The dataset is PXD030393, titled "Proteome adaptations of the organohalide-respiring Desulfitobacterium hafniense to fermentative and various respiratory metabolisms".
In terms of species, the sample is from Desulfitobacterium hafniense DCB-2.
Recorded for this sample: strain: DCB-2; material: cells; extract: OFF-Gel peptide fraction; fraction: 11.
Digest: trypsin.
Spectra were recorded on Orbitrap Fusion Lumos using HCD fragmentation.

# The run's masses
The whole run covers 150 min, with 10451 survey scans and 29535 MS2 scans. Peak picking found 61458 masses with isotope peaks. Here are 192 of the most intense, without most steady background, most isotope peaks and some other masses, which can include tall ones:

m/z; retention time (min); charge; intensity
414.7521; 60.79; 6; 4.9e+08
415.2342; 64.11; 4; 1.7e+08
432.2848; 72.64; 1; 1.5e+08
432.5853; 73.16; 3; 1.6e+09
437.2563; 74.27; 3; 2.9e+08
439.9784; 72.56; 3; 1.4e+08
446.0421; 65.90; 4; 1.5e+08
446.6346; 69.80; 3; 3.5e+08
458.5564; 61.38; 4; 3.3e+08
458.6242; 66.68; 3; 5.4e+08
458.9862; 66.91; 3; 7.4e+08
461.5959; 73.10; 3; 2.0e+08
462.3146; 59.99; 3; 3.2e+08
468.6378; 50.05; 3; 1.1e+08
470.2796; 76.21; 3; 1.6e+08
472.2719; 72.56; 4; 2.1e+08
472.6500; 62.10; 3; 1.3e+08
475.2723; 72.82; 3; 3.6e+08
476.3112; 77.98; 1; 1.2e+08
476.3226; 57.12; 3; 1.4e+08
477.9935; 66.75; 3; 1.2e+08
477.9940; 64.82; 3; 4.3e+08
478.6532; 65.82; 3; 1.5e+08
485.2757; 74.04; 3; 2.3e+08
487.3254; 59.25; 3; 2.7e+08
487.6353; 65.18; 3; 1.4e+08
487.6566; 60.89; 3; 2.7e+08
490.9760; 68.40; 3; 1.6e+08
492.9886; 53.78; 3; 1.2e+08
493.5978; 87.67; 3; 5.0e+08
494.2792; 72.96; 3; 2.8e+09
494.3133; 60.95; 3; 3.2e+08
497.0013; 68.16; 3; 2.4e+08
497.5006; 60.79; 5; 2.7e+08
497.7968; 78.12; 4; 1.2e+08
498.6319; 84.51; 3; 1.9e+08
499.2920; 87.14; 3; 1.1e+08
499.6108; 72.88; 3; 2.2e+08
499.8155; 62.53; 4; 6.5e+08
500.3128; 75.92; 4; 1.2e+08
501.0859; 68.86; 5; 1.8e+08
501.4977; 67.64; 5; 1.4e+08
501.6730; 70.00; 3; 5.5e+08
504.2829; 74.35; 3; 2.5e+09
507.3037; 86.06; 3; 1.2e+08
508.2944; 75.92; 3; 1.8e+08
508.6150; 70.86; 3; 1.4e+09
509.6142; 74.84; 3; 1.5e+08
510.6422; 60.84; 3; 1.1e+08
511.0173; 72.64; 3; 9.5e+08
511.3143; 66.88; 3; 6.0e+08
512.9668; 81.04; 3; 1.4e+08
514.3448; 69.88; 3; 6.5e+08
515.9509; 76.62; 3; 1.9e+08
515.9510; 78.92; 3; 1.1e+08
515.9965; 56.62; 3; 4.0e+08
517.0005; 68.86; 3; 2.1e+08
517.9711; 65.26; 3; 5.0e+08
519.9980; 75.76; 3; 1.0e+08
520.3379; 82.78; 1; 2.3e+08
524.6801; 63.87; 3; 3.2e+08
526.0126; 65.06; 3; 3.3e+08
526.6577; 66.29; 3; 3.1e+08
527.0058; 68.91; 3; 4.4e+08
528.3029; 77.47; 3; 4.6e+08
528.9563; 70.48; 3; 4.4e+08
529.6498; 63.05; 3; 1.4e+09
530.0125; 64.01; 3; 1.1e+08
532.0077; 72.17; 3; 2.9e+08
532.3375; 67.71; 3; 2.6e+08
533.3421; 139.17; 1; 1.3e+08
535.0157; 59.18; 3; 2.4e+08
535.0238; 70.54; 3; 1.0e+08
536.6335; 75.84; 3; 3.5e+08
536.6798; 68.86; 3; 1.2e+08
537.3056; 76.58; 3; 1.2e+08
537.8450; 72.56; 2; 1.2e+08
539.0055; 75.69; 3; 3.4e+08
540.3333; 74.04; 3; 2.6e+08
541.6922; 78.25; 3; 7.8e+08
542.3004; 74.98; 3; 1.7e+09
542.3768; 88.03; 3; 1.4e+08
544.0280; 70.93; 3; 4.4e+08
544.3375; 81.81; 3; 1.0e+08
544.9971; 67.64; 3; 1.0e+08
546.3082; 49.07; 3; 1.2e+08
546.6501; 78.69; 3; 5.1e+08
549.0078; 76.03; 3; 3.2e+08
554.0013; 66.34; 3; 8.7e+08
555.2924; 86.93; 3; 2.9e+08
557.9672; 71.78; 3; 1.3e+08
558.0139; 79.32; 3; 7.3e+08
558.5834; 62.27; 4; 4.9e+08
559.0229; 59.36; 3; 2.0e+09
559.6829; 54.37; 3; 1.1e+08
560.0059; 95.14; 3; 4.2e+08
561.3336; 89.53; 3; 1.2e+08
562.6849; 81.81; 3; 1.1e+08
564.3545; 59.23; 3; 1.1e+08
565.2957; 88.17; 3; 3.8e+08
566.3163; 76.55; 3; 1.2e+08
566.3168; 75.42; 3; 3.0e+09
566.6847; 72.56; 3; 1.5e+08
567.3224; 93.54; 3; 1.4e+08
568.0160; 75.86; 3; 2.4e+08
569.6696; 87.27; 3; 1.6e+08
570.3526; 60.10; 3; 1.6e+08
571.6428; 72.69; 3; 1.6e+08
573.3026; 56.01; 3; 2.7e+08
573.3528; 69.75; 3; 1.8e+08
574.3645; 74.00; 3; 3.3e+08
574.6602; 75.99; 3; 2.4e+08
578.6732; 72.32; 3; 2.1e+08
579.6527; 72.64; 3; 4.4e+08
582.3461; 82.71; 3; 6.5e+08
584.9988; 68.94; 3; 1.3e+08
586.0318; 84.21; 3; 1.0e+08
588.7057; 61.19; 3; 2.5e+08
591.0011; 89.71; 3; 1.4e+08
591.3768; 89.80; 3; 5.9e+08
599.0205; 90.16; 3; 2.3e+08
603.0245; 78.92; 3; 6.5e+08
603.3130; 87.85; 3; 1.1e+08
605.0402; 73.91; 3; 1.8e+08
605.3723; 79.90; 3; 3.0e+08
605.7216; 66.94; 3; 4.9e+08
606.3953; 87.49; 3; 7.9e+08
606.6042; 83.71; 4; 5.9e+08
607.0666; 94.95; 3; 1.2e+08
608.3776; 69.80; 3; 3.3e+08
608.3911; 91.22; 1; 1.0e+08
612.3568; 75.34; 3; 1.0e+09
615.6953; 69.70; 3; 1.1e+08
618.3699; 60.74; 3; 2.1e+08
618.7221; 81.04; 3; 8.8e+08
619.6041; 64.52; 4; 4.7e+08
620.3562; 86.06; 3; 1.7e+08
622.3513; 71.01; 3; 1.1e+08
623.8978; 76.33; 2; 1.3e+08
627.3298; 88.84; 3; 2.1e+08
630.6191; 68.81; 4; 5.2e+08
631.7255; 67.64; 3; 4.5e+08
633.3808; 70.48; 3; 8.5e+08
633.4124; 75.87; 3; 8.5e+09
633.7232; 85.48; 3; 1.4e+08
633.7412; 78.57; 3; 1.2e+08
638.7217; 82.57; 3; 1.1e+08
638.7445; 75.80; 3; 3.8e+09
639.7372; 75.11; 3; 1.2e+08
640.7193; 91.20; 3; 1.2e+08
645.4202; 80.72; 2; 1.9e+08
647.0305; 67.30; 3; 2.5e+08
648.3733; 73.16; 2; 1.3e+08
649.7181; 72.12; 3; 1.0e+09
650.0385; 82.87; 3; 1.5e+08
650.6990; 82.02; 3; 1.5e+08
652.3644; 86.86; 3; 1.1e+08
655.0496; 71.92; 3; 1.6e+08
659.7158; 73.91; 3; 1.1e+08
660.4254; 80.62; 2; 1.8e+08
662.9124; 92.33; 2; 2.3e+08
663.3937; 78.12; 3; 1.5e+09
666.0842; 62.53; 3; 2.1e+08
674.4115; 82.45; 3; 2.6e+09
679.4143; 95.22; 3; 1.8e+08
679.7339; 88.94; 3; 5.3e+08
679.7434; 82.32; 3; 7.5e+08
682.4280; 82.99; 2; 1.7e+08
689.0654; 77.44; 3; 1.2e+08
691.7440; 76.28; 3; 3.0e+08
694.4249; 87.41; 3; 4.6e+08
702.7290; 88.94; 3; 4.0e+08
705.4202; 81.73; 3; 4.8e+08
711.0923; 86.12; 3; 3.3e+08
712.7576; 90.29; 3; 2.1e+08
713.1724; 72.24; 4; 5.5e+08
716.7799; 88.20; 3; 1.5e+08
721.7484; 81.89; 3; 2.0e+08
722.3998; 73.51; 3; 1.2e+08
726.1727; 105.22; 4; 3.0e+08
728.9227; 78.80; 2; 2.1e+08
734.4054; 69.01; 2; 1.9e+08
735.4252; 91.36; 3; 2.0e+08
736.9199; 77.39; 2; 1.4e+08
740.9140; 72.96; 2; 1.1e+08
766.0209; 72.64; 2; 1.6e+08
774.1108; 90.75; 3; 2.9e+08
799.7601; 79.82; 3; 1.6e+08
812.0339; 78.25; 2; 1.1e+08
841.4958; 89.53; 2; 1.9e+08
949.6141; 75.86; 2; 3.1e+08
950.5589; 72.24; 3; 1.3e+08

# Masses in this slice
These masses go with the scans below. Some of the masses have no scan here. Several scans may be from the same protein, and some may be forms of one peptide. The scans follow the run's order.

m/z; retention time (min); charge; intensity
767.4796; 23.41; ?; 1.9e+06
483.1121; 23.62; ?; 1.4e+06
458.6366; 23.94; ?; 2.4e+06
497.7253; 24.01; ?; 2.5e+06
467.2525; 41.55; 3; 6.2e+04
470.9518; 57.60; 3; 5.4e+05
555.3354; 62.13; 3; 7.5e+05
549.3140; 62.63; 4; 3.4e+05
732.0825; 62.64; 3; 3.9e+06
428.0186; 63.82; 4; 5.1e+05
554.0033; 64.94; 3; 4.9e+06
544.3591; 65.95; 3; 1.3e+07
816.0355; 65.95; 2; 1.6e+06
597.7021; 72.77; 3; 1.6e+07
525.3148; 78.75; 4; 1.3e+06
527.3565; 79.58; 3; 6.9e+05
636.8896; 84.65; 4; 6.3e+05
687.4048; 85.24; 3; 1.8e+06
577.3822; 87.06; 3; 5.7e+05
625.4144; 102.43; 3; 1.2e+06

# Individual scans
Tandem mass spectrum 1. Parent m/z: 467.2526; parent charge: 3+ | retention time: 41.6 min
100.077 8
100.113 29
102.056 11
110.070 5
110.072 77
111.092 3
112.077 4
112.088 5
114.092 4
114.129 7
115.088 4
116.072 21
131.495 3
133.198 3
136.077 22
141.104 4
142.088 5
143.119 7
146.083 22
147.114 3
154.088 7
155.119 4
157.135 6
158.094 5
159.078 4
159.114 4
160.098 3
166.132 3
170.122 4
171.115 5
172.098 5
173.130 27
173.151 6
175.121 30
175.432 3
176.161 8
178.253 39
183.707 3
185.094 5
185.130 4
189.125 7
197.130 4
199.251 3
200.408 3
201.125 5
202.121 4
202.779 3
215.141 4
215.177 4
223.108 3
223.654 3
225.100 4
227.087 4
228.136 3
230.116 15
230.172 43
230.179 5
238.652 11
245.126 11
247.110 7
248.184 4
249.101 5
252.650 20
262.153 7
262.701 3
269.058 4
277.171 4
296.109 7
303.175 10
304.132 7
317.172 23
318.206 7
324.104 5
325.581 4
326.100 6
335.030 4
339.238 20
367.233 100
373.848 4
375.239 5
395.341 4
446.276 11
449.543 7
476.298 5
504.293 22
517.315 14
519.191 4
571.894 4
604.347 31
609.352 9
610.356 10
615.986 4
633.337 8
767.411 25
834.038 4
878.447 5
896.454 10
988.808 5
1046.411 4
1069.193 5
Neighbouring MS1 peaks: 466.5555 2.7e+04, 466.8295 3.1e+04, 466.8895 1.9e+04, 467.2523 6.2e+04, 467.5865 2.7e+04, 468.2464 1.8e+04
Interpreted peaks:
ion	m/z
y1	175.12
y2	262.15
y3	375.24
y4	446.28
y5	517.32
y6	604.35
y7	767.41
y8	896.45
b1	367.23
b2	504.29
b2^2	252.65
b3	633.34
b3^2	317.17
y1-NH3	158.09
y2-NH3	245.13
y8-H2O	878.45
a1	339.24
a2	476.30
int(AI-CO)	157.14
int(SA)	159.08
int(IS-CO)	173.13
int(AI)	185.13
int(IS)	201.13
int(SAA)	230.12
imm. E	102.06
imm. H	110.07
imm. R-NH3	112.09
imm. Y	136.08
whole tag	230.17
Possible sequences:
* (tmt)-HHEYSAAISR (confidence 99%)

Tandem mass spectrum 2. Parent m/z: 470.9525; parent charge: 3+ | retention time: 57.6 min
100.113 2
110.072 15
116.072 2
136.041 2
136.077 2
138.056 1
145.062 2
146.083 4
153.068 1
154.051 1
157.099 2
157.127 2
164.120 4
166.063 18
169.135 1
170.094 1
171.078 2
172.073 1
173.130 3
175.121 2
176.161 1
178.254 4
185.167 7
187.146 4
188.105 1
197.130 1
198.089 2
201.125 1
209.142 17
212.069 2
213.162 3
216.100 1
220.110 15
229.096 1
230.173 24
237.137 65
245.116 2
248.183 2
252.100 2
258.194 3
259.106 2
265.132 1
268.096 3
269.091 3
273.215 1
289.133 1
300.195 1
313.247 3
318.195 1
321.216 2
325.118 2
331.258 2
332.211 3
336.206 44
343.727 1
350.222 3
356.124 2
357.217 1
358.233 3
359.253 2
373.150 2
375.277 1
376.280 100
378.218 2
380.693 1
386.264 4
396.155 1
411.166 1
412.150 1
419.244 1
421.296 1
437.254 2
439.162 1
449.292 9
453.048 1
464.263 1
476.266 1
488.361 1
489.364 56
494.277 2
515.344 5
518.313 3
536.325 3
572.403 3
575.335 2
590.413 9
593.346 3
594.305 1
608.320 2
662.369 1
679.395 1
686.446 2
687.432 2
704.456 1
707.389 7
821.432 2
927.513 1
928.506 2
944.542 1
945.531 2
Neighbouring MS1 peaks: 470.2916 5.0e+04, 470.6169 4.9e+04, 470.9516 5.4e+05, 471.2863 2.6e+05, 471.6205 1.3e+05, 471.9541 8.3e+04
Interpreted peaks:
ion	m/z
y1	376.28
y2	489.36
y3	590.41
y4	704.46
b2	237.14
b3	336.21
b4	449.29
b5	536.33
b6	593.35
b7	707.39
b8	821.43
y1-NH3	359.25
y3-H2O	572.40
y4-H2O	686.45
y4-NH3	687.43
y4-H2O^2	343.73
y7-H2O	944.54
y7-NH3	945.53
b3-H2O	318.20
b5-H2O	518.31
b6-H2O	575.34
a2	209.14
a4	421.30
a7	679.40
int(SG)	145.06
int(GN)	172.07
int(IS-CO)	173.13
int(VI-CO)	185.17
int(NT-CO)	188.11
int(NT-H2O)	198.09
int(IS)	201.13
int(VI)	213.16
int(NT)	216.10
int(NN)	229.10
int(SGN)	259.11
int(VIS)	300.20
int(HVI)	350.22
int(VISG)	357.22
int(SGNN)	373.15
int(HVIS)	437.25
imm. H	110.07
whole tag	230.17
Possible sequences:
* VHVISGNNTLK(tmt) (confidence 99%)

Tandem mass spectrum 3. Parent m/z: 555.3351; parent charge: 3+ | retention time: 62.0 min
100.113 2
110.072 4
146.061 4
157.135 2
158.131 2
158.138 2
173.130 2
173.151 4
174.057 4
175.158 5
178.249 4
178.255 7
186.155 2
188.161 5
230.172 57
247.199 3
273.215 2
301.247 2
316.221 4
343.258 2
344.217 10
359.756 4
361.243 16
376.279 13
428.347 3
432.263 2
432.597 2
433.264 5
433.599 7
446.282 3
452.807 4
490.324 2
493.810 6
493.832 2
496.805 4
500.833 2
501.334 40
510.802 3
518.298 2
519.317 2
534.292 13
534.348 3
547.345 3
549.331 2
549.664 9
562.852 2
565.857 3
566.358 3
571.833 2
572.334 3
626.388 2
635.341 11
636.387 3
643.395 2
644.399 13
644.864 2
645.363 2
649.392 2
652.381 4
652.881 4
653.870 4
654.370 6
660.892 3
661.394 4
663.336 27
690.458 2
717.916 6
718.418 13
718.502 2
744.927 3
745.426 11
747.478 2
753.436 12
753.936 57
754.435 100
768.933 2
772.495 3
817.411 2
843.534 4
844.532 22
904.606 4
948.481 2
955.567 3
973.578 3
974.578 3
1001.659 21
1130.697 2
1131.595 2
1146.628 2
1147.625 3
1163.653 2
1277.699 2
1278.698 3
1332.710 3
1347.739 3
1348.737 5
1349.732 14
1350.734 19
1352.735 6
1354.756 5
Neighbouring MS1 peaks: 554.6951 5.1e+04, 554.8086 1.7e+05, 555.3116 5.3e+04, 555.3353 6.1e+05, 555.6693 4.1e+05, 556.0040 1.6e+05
Interpreted peaks:
ion	m/z
y1	376.28
y5	904.61
y5^2	452.81
y6	1001.66
y6^2	501.33
y7	1130.70
y7^2	565.86
y8^2	660.89
b1	344.22
b2	534.29
b3	663.34
b5	817.41
b8^2	644.86
y8-NH3^2	652.38
a1	316.22
a3	635.34
parent-H2O^3	549.33
parent-NH3^3	549.66
int(PGGGK(tmt))	626.39
whole tag	230.17
y7^2+i	566.36
b8^2+i	645.36
y8-NH3^2+i	652.88
y8^2+i	661.39
Possible sequences:
* (tmt)-NW(kyn)EPGGGK(tmt)K(tmt) (confidence 90%)

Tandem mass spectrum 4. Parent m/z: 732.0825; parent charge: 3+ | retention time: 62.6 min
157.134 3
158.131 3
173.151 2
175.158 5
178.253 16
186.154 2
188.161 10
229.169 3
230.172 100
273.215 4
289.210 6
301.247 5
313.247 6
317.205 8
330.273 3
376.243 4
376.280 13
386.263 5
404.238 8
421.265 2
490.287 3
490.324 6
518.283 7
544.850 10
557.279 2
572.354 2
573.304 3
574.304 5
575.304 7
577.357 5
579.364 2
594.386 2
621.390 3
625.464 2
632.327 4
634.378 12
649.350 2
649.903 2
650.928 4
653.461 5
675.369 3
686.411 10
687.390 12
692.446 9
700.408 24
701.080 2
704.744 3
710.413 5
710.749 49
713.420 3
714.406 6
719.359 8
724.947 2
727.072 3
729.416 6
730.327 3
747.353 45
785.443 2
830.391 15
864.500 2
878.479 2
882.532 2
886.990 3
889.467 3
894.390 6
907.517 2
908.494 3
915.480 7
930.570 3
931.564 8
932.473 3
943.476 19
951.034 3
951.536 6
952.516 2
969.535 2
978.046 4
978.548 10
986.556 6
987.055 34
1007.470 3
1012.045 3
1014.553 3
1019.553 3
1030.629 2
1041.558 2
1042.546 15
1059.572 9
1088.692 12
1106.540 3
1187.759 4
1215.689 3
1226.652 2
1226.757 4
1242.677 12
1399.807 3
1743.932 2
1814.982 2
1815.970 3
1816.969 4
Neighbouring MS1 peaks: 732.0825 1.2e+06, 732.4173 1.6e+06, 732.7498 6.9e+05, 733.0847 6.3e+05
Interpreted peaks:
ion	m/z
y1	376.28
y2	490.32
y3	577.36
y4	634.38
y6	1088.69
y6^2	544.85
y7	1187.76
y7^2	594.39
y8^2	650.93
b1	317.21
b2	404.24
b3	518.28
b4	575.30
b5	632.33
b6	747.35
b7	894.39
b8	1007.47
b9	1106.54
y5-H2O	713.42
y5-NH3	714.41
b6-NH3	730.33
b7-CH4SO	830.39
b8-CH4SO	943.48
b9-CH4SO	1042.55
b10-CH4SO	1399.81
a1	289.21
a2	376.24
a3	490.29
a6	719.36
parent-CH4SO^3	710.75
whole tag	230.17
Possible sequences:
* (tmt)-SSNGGDM(ox)LVK(tmt)PGSNK(tmt) (confidence 99%)

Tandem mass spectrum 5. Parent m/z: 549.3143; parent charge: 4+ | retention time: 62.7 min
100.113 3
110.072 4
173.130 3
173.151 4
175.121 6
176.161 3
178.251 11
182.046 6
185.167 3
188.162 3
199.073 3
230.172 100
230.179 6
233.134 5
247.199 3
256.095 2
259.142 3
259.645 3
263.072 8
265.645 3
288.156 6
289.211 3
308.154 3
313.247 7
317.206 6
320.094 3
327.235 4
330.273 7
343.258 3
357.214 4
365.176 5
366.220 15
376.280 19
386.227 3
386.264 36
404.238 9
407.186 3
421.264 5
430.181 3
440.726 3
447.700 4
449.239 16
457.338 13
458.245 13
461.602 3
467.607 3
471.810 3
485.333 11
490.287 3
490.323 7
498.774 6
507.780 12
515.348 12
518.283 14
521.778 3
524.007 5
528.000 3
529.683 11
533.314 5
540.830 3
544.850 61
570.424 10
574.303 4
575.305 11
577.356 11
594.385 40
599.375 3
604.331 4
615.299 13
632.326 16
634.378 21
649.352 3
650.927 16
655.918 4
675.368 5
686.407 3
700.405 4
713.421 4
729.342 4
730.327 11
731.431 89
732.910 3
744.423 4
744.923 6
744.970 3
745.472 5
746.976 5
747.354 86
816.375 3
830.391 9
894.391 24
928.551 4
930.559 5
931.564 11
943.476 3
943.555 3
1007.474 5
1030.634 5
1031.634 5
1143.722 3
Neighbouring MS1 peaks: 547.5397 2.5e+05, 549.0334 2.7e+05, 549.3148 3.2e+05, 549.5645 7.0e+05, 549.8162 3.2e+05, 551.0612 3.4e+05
The same neutral mass as scan 4, at another charge and at about the same time. Recurring here: scan 4's b8, y1, y2, y3, y4, y6^2, y7^2 and y8^2.
Interpreted peaks:
ion	m/z
y1	376.28
y2	490.32
y3	577.36
y4	634.38
y5	731.43
y5^2	366.22
y6^2	544.85
y7^2	594.39
y8^2	650.93
b1	317.21
b2	404.24
b3	518.28
b4	575.31
b5	632.33
b6	747.35
b7	894.39
b8	1007.47
y5-H2O	713.42
y5-H2O^2	357.21
b2-H2O	386.23
b5-NH3	615.30
b6-H2O	729.34
b6-NH3	730.33
b7-CH4SO	830.39
b8-CH4SO	943.48
a1	289.21
a3	490.29
a5	604.33
parent-CH4SO^4	533.31
int(DM(ox))	263.07
int(GDM(ox))	320.09
int(VK(tmt))	457.34
int(LVK(tmt))	570.42
int(K(tmt)PGS)	599.38
whole tag	230.17
Possible sequences:
* (tmt)-SSNGGDM(ox)LVK(tmt)PGSNK(tmt) (confidence 99%)

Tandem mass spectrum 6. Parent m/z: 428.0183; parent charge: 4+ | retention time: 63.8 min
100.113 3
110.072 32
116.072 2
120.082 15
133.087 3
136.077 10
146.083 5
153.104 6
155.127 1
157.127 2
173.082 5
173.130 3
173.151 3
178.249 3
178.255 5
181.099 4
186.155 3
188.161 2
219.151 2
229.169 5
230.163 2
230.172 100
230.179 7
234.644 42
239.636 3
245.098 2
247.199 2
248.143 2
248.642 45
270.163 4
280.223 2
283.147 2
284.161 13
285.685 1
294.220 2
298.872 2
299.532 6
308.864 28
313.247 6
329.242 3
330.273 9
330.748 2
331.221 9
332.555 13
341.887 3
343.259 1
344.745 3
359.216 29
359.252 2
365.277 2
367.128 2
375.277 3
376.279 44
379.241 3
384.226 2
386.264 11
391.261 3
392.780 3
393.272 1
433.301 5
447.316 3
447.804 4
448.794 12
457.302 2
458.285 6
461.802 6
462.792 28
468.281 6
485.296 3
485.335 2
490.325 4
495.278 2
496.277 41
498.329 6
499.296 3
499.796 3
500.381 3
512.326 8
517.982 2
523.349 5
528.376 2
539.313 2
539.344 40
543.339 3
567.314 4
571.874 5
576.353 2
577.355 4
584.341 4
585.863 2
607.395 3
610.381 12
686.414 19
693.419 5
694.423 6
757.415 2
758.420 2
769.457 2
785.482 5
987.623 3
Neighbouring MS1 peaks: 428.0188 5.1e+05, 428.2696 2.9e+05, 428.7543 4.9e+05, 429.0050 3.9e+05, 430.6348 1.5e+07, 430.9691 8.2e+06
Interpreted peaks:
ion	m/z
y1	376.28
y2	539.34
y3	686.41
y4	785.48
y5^2	571.87
y6^2	607.40
b1	359.22
b2	496.28
b2^2	248.64
b3	567.31
b3^2	284.16
b4^2	462.79
b4^3	308.86
b5^2	512.33
b5^3	341.89
b6^2	585.86
y1-NH3	359.25
b2-H2O^2	239.64
a1	331.22
a2	468.28
int(AK(tmt)V)	528.38
imm. H	110.07
imm. F	120.08
imm. Y	136.08
whole tag	230.17
Possible sequences:
* (tmt)-EHAK(tmt)VFYK(tmt) (confidence 95%)

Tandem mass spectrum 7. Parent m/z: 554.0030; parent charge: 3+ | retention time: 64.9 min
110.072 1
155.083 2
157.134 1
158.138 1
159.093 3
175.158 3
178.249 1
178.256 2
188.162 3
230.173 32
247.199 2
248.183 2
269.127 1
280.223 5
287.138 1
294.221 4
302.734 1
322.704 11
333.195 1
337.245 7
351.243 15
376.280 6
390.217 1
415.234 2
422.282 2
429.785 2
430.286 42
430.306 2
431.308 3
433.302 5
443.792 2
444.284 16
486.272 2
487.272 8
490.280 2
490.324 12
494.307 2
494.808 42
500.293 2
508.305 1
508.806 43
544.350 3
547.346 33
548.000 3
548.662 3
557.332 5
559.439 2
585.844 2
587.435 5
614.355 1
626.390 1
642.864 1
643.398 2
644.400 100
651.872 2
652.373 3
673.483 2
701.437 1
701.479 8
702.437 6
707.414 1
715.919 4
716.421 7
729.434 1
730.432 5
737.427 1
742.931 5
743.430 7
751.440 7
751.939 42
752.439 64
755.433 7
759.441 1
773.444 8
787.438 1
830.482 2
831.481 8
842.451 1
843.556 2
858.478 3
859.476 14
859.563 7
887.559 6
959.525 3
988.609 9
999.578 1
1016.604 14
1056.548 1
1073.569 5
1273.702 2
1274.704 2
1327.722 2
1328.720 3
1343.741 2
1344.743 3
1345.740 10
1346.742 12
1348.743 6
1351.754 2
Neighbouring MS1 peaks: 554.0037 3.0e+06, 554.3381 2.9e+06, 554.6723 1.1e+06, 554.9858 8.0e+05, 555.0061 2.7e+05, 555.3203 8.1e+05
Interpreted peaks:
ion	m/z
y1	376.28
y2	433.30
y3	490.32
y4	547.35
y5	644.40
y5^2	322.70
y6	773.44
y7	959.53
y8	1073.57
b1	587.44
b1^2	294.22
b2	701.48
b2^2	351.24
b3	887.56
b3^2	444.28
b4	1016.60
b4^2	508.81
b5^2	557.33
b6^2	585.84
b7^2	614.36
b8^2	642.86
y6-H2O	755.43
y8-NH3	1056.55
b4-NH3	999.58
b4-NH3^2	500.29
a1	559.44
a2	673.48
a3	859.56
a4	988.61
parent-H2O^3	548.00
int(PG)	155.08
int(PGGG)	269.13
imm. W	159.09
whole tag	230.17
Possible sequences:
* (tmt)-K(tmt)NWEPGGGK(tmt) (confidence 99%)

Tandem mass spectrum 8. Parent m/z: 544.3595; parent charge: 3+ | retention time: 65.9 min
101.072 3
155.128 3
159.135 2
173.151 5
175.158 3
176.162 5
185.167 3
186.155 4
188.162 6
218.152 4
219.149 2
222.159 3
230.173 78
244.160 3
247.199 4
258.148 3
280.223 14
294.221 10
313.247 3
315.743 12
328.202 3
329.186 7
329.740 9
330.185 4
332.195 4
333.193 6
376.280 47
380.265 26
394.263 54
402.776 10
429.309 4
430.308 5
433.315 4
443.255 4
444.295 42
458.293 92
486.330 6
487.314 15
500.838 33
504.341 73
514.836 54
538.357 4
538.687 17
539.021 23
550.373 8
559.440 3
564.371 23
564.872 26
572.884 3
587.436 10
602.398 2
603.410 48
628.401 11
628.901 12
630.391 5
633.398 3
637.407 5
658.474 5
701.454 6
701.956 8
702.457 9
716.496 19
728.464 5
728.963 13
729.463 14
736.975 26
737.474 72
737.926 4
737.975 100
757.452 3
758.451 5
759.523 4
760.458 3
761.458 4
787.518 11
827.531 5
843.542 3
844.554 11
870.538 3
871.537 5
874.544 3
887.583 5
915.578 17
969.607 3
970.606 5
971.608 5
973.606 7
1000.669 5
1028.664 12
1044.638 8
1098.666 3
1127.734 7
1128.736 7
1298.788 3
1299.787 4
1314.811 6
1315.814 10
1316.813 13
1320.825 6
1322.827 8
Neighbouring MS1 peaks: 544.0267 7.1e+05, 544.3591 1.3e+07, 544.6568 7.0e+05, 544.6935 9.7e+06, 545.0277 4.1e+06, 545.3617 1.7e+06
Interpreted peaks:
ion	m/z
y1	376.28
y2	504.34
y3	603.41
y4	716.50
y5	844.55
y6	973.61
y7	1044.64
b1	587.44
b1^2	294.22
b2	658.47
b2^2	329.74
b3	787.52
b3^2	394.26
b4	915.58
b4^2	458.29
b5	1028.66
b5^2	514.84
b6	1127.73
b6^2	564.37
b7^2	628.40
y2-H2O	486.33
y2-NH3	487.31
y2-NH3^2	244.16
y5-NH3	827.53
a1	559.44
a3	759.52
a4	887.58
a5	1000.67
parent-H2O^3	538.36
parent-NH3^3	538.69
imm. Q	101.07
whole tag	230.17
parent-NH3^3+i	539.02
b6^2+i	564.87
b7^2+i	628.90
b6+i	1128.74
Possible sequences:
* (tmt)-K(tmt)AEQLVQK(tmt) (confidence 99%)

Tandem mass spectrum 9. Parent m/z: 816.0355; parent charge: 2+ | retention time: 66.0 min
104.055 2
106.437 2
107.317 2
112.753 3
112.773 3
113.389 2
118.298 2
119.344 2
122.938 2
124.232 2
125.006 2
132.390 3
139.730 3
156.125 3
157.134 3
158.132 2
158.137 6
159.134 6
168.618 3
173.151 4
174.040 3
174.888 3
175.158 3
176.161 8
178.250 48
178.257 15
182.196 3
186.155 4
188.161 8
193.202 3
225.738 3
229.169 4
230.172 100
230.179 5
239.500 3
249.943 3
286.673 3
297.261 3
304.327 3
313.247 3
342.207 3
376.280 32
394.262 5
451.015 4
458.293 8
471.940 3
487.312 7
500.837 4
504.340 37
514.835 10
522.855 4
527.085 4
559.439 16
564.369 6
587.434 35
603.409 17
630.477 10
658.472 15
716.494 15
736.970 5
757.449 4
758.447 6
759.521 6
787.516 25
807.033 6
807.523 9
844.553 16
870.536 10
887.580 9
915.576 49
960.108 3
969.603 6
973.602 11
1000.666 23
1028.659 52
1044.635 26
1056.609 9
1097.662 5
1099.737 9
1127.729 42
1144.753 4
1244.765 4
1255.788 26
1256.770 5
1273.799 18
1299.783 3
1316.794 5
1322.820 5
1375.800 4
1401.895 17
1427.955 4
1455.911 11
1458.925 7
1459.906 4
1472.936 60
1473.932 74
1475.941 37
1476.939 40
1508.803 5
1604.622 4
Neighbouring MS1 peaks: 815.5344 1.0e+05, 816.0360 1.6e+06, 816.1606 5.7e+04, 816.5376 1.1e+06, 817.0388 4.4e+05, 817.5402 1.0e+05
The same neutral mass as scan 8, in a different charge state and at about the same time. The peaks in common include scan 8's b6^2, y1, y2, y3, y4, y5, y6 and y7.
Interpreted peaks:
ion	m/z
y1	376.28
y2	504.34
y3	603.41
y4	716.49
y5	844.55
y6	973.60
y7	1044.64
b1	587.43
b2	658.47
b3	787.52
b4	915.58
b4^2	458.29
b5	1028.66
b5^2	514.84
b6	1127.73
b6^2	564.37
b7	1255.79
y2-NH3	487.31
a1	559.44
a2	630.48
a3	759.52
a4	887.58
a5	1000.67
a6	1099.74
parent-H2O^2	807.03
parent-NH3^2	807.52
whole tag	230.17
Possible sequences:
* (tmt)-K(tmt)AEQLVQK(tmt) (confidence 99%)

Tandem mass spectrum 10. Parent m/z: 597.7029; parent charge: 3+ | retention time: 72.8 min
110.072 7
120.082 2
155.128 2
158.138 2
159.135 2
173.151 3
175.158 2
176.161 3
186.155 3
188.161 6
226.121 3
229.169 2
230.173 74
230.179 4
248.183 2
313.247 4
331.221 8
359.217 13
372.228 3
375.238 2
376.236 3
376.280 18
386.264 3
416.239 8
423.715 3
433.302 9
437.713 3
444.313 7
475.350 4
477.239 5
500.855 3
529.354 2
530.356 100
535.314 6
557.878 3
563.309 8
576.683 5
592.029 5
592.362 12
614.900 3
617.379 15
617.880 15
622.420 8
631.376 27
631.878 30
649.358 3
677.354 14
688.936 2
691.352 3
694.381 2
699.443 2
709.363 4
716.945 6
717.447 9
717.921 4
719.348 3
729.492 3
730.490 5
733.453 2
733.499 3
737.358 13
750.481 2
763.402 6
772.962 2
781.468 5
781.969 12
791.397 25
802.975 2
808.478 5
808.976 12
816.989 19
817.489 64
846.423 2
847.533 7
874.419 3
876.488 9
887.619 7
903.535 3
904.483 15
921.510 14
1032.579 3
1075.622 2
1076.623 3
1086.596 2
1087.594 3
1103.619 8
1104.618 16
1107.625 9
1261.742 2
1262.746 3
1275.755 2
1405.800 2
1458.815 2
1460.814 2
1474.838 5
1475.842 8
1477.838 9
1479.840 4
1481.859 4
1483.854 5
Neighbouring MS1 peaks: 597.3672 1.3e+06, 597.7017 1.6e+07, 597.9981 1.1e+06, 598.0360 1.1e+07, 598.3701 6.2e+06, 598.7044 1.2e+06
Interpreted peaks:
ion	m/z
y1	376.28
y2	433.30
y3	530.36
y4	887.62
y4^2	444.31
y5^2	500.86
y6^2	557.88
y7^2	614.90
y9^2	716.95
b1	359.22
b2	416.24
b3	563.31
b4	677.35
b5	791.40
b6	904.48
b7	1261.74
b7^2	631.38
a1	331.22
a3	535.31
a4	649.36
a5	763.40
a6	876.49
parent-NH3^3	592.03
int(NNLK(tmt))	699.44
imm. F	120.08
whole tag	230.17
b7^2+i	631.88
y9^2+i	717.45
b7+i	1262.75
Possible sequences:
* (tmt)-EGFNNLK(tmt)PGK(tmt) (confidence 99%)

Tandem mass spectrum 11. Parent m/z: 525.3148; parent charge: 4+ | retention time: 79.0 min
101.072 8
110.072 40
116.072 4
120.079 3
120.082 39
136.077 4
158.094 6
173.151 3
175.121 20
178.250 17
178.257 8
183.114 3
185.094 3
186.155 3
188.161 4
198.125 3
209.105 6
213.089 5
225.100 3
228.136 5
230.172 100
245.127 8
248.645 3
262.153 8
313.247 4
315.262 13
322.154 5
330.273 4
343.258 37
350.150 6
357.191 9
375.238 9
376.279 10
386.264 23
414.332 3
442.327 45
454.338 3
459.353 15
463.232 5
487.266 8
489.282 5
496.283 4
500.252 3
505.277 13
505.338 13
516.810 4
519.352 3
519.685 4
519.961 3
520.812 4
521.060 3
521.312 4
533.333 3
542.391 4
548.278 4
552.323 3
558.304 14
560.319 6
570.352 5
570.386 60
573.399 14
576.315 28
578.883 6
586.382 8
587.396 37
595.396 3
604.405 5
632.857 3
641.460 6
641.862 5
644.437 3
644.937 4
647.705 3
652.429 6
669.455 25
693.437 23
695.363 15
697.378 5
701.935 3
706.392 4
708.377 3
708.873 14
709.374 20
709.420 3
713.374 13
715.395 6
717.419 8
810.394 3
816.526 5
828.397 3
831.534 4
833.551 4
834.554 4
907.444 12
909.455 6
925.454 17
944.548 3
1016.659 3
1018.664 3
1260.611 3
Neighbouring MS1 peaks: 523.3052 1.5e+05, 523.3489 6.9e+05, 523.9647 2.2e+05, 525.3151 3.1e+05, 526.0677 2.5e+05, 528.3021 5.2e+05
Interpreted peaks:
ion	m/z
y1	175.12
y2	262.15
y3	375.24
y4	489.28
y5	560.32
y6	713.37
y6^2	357.19
y7	828.40
y8	925.45
y8^2	463.23
y9^2	641.86
y10^2	715.40
b1	343.26
b2	442.33
b3	570.39
b4	669.46
b5	816.53
b6^2	587.40
b8^2	693.44
y1-NH3	158.09
y2-NH3	245.13
y6-H2O	695.36
y7-H2O	810.39
y8-H2O	907.44
y9-H2O^2	632.86
y10-H2O^2	706.39
b4-NH3	652.43
b6-NH3^2	578.88
a1	315.26
a2	414.33
a3	542.39
a4	641.46
parent-H2O^4	520.81
parent-NH3^4	521.06
int(PD-CO)	185.09
int(PD)	213.09
int(H(ox)A)	225.10
int(VQ)	228.14
int(FK(tmt))	505.34
int(K(tmt)PD)	570.35
int(VFK(tmt))	604.41
int(FK(tmt)PD)	717.42
imm. Q	101.07
imm. H	110.07
imm. F	120.08
whole tag	230.17
parent-NH3^4+i	521.31
Possible sequences:
* (tmt)-IVQVFK(tmt)PDH(ox)ANISR (confidence 40%)
* something unlisted (confidence 60%)

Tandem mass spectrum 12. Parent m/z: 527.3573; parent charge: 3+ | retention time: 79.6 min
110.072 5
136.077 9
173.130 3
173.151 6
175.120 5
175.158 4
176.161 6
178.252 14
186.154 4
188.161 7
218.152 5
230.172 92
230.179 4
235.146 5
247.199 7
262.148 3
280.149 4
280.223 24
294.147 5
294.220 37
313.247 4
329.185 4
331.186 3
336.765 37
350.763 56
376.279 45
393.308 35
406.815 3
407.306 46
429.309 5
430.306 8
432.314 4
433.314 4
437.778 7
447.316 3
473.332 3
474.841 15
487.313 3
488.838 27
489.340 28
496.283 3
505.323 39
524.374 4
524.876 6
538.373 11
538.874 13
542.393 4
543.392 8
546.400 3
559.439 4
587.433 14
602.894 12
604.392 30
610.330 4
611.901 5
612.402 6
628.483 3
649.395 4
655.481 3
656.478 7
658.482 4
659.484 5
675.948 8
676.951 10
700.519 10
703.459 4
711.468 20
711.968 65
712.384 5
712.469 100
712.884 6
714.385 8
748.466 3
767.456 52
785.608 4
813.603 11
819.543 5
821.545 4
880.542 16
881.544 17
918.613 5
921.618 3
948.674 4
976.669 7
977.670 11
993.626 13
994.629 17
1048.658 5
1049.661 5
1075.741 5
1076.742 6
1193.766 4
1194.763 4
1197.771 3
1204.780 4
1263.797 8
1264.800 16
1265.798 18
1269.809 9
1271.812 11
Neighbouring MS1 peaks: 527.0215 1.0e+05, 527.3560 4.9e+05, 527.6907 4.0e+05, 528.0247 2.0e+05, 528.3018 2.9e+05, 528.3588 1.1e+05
Interpreted peaks:
ion	m/z
y1	376.28
y2	505.32
y3	604.39
y4	767.46
y5	880.54
y6	993.63
b1	587.43
b1^2	294.22
b2	700.52
b2^2	350.76
b3	813.60
b3^2	407.31
b4	976.67
b4^2	488.84
b5	1075.74
b5^2	538.37
b6	1204.78
b6^2	602.89
y2-H2O	487.31
a1	559.44
a3	785.61
a4	948.67
imm. Y	136.08
whole tag	230.17
b4^2+i	489.34
b5^2+i	538.87
y5+i	881.54
b5+i	1076.74
Possible sequences:
* (tmt)-K(tmt)LIYVEK(tmt) (confidence 99%)

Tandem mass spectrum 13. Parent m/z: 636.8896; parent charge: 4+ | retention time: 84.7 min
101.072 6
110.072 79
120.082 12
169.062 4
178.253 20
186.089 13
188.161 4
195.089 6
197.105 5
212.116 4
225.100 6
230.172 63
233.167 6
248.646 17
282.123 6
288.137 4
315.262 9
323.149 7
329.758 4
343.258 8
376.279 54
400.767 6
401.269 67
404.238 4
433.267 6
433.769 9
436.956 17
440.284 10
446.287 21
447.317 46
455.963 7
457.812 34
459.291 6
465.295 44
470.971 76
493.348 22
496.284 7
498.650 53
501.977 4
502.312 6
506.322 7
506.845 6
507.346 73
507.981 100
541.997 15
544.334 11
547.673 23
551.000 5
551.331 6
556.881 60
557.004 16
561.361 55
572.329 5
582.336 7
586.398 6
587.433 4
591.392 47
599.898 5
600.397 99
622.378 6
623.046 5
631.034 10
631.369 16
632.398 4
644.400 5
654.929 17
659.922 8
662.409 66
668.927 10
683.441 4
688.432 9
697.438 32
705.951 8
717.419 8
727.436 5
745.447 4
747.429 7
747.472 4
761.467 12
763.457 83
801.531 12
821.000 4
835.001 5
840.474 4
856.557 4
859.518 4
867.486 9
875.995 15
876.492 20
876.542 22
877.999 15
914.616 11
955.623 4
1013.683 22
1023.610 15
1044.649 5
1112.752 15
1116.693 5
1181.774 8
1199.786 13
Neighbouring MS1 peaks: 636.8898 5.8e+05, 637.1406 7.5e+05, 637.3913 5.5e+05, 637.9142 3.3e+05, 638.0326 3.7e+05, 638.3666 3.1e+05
Interpreted peaks:
ion	m/z
y1	376.28
y2	447.32
y3	561.36
y4	662.41
y5	763.46
y6	876.54
y7	1023.61
b1	587.43
b3	801.53
b3^2	401.27
b4	914.62
b4^2	457.81
b5	1013.68
b5^2	507.35
b6	1112.75
b6^2	556.88
b7	1199.79
b7^2	600.40
b8^2	668.93
b8^3	446.29
b9^2	697.44
b9^3	465.30
b10^2	761.47
b10^3	507.98
b11^2	835.00
b11^3	557.00
y3-NH3	544.33
y4-H2O	644.40
y5-H2O	745.45
y6-NH3	859.52
b7-H2O	1181.77
b7-H2O^2	591.39
b8-H2O^2	659.92
b9-H2O^2	688.43
int(GQ)	186.09
int(HG)	195.09
int(SH-CO)	197.11
int(SH)	225.10
int(SHG)	282.12
int(HGQ)	323.15
imm. Q	101.07
imm. H	110.07
imm. F	120.08
whole tag	230.17
Possible sequences:
* (tmt)-K(tmt)VDLVVSHGQFLTTNAK(tmt) (confidence 99%)

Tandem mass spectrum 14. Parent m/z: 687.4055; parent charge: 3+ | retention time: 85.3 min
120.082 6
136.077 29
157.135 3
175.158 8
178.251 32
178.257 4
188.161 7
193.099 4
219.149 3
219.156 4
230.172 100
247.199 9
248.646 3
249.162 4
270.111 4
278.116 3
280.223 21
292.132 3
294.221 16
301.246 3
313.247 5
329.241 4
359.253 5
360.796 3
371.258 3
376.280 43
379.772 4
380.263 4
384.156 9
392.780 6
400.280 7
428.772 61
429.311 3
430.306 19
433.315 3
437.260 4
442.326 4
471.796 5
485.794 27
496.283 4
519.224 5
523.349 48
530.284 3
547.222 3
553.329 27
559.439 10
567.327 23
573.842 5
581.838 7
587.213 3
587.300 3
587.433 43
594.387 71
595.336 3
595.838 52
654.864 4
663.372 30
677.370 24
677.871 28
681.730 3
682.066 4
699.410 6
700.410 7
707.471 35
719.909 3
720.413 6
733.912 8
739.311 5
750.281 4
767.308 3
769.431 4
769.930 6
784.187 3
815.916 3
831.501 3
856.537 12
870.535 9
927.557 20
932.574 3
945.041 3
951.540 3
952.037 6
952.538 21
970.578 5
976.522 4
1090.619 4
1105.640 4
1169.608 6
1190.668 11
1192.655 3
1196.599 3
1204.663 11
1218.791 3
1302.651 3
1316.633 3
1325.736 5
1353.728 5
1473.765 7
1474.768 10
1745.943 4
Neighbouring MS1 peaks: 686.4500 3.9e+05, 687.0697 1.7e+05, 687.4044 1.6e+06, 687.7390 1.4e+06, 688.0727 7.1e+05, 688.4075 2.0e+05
Interpreted peaks:
ion	m/z
y1	376.28
y2	523.35
y3	594.39
y4	707.47
y5	870.54
y6	927.56
y7	1090.62
y8	1204.66
y11	1473.77
b1	587.43
b1^2	294.22
b3^2	371.26
b4	856.54
b4^2	428.77
b5	970.58
b5^2	485.79
b6^2	567.33
b7	1190.67
b7^2	595.84
b8	1353.73
b8^2	677.37
b9^2	733.91
b10^2	769.43
y1-NH3	359.25
a1	559.44
a8	1325.74
parent-NH3^3	681.73
int(PGD)	270.11
int(NY)	278.12
int(YGY)	384.16
int(PGDNY)	547.22
imm. F	120.08
imm. Y	136.08
whole tag	230.17
b8^2+i	677.87
parent-NH3^3+i	682.07
b10^2+i	769.93
y11+i	1474.77
Possible sequences:
* (tmt)-K(tmt)PGDNYGYIAFK(tmt) (confidence 99%)

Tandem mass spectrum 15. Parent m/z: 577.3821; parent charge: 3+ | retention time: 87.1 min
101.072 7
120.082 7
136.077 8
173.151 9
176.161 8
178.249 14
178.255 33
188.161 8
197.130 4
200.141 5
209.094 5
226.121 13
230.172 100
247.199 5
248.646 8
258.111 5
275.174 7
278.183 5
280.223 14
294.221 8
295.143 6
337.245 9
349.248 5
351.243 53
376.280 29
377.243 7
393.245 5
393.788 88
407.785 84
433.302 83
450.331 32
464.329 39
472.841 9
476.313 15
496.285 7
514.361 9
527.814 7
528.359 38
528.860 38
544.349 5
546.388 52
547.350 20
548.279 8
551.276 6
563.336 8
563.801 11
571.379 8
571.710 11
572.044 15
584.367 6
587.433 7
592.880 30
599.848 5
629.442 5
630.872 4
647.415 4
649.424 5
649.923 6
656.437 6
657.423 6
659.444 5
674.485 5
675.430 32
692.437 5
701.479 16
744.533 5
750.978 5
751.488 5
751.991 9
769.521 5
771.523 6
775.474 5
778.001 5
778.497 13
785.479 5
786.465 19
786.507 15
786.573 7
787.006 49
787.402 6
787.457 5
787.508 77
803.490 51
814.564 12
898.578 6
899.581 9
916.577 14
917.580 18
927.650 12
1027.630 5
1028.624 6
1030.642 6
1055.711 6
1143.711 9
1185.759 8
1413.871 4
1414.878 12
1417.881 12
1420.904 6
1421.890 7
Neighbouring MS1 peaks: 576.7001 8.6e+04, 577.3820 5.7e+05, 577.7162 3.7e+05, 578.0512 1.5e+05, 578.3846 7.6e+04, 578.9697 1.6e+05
Interpreted peaks:
ion	m/z
y1	376.28
y2	433.30
y3	546.39
y4	675.43
y5	803.49
y6	916.58
y8	1143.71
b1	587.43
b1^2	294.22
b2	701.48
b2^2	351.24
b3	814.56
b3^2	407.79
b4	927.65
b4^2	464.33
b5	1055.71
b5^2	528.36
b6^2	592.88
b7^2	649.42
y4-H2O	657.42
y5-H2O	785.48
y5-NH3	786.47
y5-H2O^2	393.25
b6-NH3^2	584.37
a3	786.57
parent-H2O^3	571.38
parent-NH3^3	571.71
int(QE)	258.11
imm. Q	101.07
whole tag	230.17
b5^2+i	528.86
parent-NH3^3+i	572.04
b7^2+i	649.92
Possible sequences:
* (tmt)-K(tmt)NLIQELGK(tmt) (confidence 99%)

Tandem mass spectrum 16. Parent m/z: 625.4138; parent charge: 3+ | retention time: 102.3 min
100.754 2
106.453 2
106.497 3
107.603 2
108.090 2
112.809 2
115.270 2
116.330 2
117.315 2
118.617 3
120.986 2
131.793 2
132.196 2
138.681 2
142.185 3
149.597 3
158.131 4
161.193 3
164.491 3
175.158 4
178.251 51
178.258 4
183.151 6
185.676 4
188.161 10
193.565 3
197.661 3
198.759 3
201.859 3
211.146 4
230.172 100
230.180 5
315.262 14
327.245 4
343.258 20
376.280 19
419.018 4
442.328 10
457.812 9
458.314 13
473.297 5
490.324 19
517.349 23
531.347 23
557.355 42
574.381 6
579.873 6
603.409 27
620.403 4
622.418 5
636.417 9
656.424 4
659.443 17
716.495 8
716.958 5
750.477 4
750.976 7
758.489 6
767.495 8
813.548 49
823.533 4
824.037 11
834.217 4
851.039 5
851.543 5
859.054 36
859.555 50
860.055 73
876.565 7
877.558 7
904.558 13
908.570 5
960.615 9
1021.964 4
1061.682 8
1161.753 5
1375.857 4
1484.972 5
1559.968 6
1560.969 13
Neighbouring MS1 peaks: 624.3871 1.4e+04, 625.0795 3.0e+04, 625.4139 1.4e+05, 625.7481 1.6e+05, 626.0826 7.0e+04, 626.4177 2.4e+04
Interpreted peaks:
ion	m/z
y1	376.28
y2	490.32
y3	603.41
y4	716.50
y5	813.55
y6	960.62
y7^2	659.44
y8^2	716.96
b1	343.26
b2	442.33
b3	557.36
b4^2	457.81
b5	1061.68
b5^2	531.35
b6^2	579.87
b7^2	636.42
y2-NH3	473.30
a1	315.26
whole tag	230.17
Possible sequences:
* (tmt)-LVDK(tmt)FPILNK(tmt) (confidence 99%)

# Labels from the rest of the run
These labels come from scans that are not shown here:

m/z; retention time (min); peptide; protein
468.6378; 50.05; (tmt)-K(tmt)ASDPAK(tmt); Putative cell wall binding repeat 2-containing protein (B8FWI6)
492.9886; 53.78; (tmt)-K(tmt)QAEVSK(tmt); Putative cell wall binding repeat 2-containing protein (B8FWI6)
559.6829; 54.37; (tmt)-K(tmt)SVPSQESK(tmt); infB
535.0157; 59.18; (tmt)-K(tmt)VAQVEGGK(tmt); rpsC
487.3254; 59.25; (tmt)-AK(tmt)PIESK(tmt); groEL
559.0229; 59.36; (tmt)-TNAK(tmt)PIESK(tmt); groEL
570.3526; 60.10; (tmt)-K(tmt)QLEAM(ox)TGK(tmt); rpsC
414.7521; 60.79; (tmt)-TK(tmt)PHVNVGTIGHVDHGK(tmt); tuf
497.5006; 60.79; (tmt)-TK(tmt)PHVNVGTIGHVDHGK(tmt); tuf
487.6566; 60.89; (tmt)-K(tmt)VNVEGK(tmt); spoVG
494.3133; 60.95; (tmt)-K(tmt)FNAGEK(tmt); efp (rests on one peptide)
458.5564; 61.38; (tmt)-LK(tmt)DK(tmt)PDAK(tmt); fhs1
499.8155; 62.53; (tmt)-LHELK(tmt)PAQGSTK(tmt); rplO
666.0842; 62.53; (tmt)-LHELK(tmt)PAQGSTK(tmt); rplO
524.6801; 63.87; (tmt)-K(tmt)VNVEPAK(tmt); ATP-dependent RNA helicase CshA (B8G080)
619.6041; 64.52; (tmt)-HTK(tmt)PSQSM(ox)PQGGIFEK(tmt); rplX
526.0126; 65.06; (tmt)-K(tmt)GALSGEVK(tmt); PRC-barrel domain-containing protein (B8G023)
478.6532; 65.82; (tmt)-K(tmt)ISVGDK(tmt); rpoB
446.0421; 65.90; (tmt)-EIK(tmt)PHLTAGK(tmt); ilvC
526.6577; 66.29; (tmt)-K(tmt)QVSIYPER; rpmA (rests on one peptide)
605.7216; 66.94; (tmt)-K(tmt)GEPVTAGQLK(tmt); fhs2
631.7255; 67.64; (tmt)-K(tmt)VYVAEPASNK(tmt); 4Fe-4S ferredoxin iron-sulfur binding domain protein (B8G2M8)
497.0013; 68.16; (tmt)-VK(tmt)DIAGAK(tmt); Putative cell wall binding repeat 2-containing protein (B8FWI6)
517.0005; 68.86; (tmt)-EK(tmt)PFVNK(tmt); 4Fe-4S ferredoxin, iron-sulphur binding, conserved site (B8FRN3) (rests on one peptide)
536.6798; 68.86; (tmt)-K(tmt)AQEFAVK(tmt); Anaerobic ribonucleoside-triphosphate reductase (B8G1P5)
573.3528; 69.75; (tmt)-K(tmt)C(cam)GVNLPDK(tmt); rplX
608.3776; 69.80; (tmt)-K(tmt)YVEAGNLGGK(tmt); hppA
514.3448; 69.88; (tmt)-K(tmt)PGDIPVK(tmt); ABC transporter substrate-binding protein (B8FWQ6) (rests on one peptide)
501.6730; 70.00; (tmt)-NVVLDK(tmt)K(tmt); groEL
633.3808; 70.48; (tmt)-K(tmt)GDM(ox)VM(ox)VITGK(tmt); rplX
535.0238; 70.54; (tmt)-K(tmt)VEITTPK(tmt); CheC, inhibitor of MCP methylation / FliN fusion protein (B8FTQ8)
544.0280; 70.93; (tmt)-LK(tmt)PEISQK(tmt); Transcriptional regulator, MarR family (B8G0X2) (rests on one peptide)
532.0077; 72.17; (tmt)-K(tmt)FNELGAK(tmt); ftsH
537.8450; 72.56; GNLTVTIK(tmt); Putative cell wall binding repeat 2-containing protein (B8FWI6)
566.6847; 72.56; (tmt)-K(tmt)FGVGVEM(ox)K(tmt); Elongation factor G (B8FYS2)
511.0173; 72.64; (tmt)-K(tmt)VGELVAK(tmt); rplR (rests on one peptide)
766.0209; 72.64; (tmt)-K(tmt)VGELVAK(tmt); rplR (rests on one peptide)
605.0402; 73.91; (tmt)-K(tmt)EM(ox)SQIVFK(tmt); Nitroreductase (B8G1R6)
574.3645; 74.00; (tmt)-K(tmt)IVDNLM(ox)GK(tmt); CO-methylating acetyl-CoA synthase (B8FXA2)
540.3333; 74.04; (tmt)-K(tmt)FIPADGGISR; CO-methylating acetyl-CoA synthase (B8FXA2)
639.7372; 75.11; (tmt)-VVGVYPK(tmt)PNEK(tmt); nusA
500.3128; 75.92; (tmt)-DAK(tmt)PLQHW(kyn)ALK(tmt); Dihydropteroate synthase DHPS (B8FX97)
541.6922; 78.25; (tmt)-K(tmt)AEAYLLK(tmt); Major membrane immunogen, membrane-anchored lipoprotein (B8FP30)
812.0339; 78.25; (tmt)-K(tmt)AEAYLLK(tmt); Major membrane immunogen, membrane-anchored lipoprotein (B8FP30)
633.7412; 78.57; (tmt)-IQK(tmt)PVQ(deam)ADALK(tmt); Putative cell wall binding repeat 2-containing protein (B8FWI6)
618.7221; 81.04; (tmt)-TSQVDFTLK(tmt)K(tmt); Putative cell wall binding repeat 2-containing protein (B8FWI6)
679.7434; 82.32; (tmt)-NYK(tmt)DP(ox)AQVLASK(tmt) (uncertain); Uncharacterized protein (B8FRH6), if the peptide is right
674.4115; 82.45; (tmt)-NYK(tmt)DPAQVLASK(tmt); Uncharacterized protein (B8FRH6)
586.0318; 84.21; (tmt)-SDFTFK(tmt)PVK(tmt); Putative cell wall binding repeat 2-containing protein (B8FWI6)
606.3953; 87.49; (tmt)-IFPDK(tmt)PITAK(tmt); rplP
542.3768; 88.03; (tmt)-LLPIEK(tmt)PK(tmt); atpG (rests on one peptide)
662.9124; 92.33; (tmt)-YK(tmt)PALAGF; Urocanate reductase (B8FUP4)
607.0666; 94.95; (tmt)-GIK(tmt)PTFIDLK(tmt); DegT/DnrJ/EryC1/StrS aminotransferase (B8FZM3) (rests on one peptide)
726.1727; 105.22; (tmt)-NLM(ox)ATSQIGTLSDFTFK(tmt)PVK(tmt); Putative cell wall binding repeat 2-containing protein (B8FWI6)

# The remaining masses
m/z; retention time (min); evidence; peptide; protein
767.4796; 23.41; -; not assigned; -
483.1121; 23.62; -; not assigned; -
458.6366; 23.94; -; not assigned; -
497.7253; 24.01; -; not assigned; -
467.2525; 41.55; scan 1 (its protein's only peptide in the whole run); (tmt)-HHEYSAAISR; Nuclease SbcCD subunit C (B8FW38) (rests on one peptide)
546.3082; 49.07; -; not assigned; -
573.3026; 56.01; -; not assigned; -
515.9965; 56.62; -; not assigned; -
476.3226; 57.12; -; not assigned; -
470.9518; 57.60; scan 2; VHVISGNNTLK(tmt); AAA ATPase (B8FVS7)
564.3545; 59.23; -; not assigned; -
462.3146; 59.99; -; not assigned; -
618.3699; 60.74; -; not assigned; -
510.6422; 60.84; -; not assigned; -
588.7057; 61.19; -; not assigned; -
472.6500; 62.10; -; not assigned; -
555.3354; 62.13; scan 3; (tmt)-NW(kyn)EPGGGK(tmt)K(tmt); Molybdopterin oxidoreductase (B8FR75)
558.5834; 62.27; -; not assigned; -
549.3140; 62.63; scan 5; (tmt)-SSNGGDM(ox)LVK(tmt)PGSNK(tmt); Molybdopterin oxidoreductase (B8FR75)
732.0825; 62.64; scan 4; (tmt)-SSNGGDM(ox)LVK(tmt)PGSNK(tmt); Molybdopterin oxidoreductase (B8FR75)
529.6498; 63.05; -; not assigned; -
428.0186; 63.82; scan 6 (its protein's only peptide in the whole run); (tmt)-EHAK(tmt)VFYK(tmt); Rubrerythrin (B8G1S6) (rests on one peptide)
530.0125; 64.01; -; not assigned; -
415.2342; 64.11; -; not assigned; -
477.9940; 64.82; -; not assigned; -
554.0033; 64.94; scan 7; (tmt)-K(tmt)NWEPGGGK(tmt); Molybdopterin oxidoreductase (B8FR75)
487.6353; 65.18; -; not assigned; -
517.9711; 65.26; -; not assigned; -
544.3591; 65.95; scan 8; (tmt)-K(tmt)AEQLVQK(tmt); topB
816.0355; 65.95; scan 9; (tmt)-K(tmt)AEQLVQK(tmt); topB
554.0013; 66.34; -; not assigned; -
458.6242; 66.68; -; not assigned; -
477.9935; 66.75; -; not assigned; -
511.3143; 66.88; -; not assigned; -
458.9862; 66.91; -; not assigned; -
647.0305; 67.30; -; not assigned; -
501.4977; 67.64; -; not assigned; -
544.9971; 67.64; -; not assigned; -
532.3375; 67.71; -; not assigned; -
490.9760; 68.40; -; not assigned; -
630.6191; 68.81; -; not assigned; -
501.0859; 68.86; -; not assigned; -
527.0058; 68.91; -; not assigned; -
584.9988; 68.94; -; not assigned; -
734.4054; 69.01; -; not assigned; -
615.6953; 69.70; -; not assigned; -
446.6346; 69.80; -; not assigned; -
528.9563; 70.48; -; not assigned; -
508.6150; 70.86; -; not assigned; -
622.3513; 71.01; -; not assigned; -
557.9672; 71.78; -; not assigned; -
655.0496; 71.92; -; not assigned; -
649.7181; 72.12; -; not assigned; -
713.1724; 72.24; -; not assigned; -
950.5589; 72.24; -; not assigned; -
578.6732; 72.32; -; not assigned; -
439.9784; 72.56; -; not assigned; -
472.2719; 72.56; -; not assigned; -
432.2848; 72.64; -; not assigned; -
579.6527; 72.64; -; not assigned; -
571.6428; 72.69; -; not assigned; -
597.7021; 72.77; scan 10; (tmt)-EGFNNLK(tmt)PGK(tmt); topB
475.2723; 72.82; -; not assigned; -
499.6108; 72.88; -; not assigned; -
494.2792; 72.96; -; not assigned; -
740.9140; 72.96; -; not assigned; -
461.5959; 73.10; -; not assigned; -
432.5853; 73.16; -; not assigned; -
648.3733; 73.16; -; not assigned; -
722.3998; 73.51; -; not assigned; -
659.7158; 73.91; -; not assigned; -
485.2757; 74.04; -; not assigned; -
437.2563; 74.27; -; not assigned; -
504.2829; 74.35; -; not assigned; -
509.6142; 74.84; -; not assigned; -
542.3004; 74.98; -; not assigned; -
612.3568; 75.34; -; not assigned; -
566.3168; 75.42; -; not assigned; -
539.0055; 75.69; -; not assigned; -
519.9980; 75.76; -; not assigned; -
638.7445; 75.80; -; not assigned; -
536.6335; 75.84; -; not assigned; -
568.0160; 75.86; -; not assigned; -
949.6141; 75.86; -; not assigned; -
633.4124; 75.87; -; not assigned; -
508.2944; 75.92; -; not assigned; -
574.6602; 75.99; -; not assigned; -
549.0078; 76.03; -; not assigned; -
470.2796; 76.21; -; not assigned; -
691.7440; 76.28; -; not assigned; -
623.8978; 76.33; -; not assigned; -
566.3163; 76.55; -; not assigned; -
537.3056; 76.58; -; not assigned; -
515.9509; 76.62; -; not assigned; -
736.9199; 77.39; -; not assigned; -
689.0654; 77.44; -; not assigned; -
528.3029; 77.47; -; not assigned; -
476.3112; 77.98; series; probably an ethoxylated polymer, one of a series with steps of C2H4O; -
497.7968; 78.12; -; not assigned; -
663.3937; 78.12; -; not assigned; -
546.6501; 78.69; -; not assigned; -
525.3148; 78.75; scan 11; (tmt)-IVQVFK(tmt)PDH(ox)ANISR (only a guess); AAA ATPase (B8FVS7), if the peptide is right
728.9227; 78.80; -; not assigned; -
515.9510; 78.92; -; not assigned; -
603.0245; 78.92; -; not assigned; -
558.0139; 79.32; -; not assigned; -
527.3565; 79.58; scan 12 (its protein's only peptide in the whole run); (tmt)-K(tmt)LIYVEK(tmt); Pyruvate formate-lyase (B8G188) (rests on one peptide)
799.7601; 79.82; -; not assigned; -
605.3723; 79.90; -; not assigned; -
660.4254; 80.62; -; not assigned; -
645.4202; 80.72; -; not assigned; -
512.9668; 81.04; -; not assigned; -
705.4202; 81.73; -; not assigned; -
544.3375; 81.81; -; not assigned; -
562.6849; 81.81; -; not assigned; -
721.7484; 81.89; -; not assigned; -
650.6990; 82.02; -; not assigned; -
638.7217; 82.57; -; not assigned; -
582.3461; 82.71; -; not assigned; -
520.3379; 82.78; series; probably an ethoxylated polymer, one of a series with steps of C2H4O; -
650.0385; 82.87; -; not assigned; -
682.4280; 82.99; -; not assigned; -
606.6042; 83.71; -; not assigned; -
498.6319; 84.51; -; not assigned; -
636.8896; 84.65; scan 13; (tmt)-K(tmt)VDLVVSHGQFLTTNAK(tmt); Molybdopterin oxidoreductase (B8FR75)
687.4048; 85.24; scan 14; (tmt)-K(tmt)PGDNYGYIAFK(tmt); a variant or close relative of Molybdopterin oxidoreductase (B8FR75)
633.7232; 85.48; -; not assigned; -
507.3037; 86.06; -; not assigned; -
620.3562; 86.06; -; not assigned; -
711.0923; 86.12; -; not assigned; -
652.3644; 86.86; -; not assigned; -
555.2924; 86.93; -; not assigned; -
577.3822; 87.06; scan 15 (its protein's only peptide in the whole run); (tmt)-K(tmt)NLIQELGK(tmt); Aminotransferase (B8G247) (rests on one peptide)
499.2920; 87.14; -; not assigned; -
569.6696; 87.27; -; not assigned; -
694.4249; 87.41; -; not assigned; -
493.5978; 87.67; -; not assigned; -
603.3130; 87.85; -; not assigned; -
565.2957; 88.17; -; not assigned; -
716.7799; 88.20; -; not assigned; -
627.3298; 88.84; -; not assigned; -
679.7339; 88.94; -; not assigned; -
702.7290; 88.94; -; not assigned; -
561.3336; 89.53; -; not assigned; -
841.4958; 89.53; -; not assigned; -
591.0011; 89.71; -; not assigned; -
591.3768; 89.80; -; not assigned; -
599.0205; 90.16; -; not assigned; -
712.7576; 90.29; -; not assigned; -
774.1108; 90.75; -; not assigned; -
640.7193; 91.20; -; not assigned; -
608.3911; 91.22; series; probably an ethoxylated polymer, one of a series with steps of C2H4O; -
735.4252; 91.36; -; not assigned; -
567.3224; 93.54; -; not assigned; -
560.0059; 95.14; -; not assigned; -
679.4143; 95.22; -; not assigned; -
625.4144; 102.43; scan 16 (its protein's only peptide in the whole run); (tmt)-LVDK(tmt)FPILNK(tmt); DoxX family protein (B8G2A0) (rests on one peptide)
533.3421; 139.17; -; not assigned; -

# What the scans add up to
- Scans 3, 4, 5, 7, 13 and 14: 5 peptides of Molybdopterin oxidoreductase (Dhaf_1950, B8FR75) or of its close relatives.
- Scans 8, 9 and 10: 2 peptides of DNA topoisomerase 3 (topB, B8FZ29). These scans cover residues 142-151 and 243-250 of its 729 residues.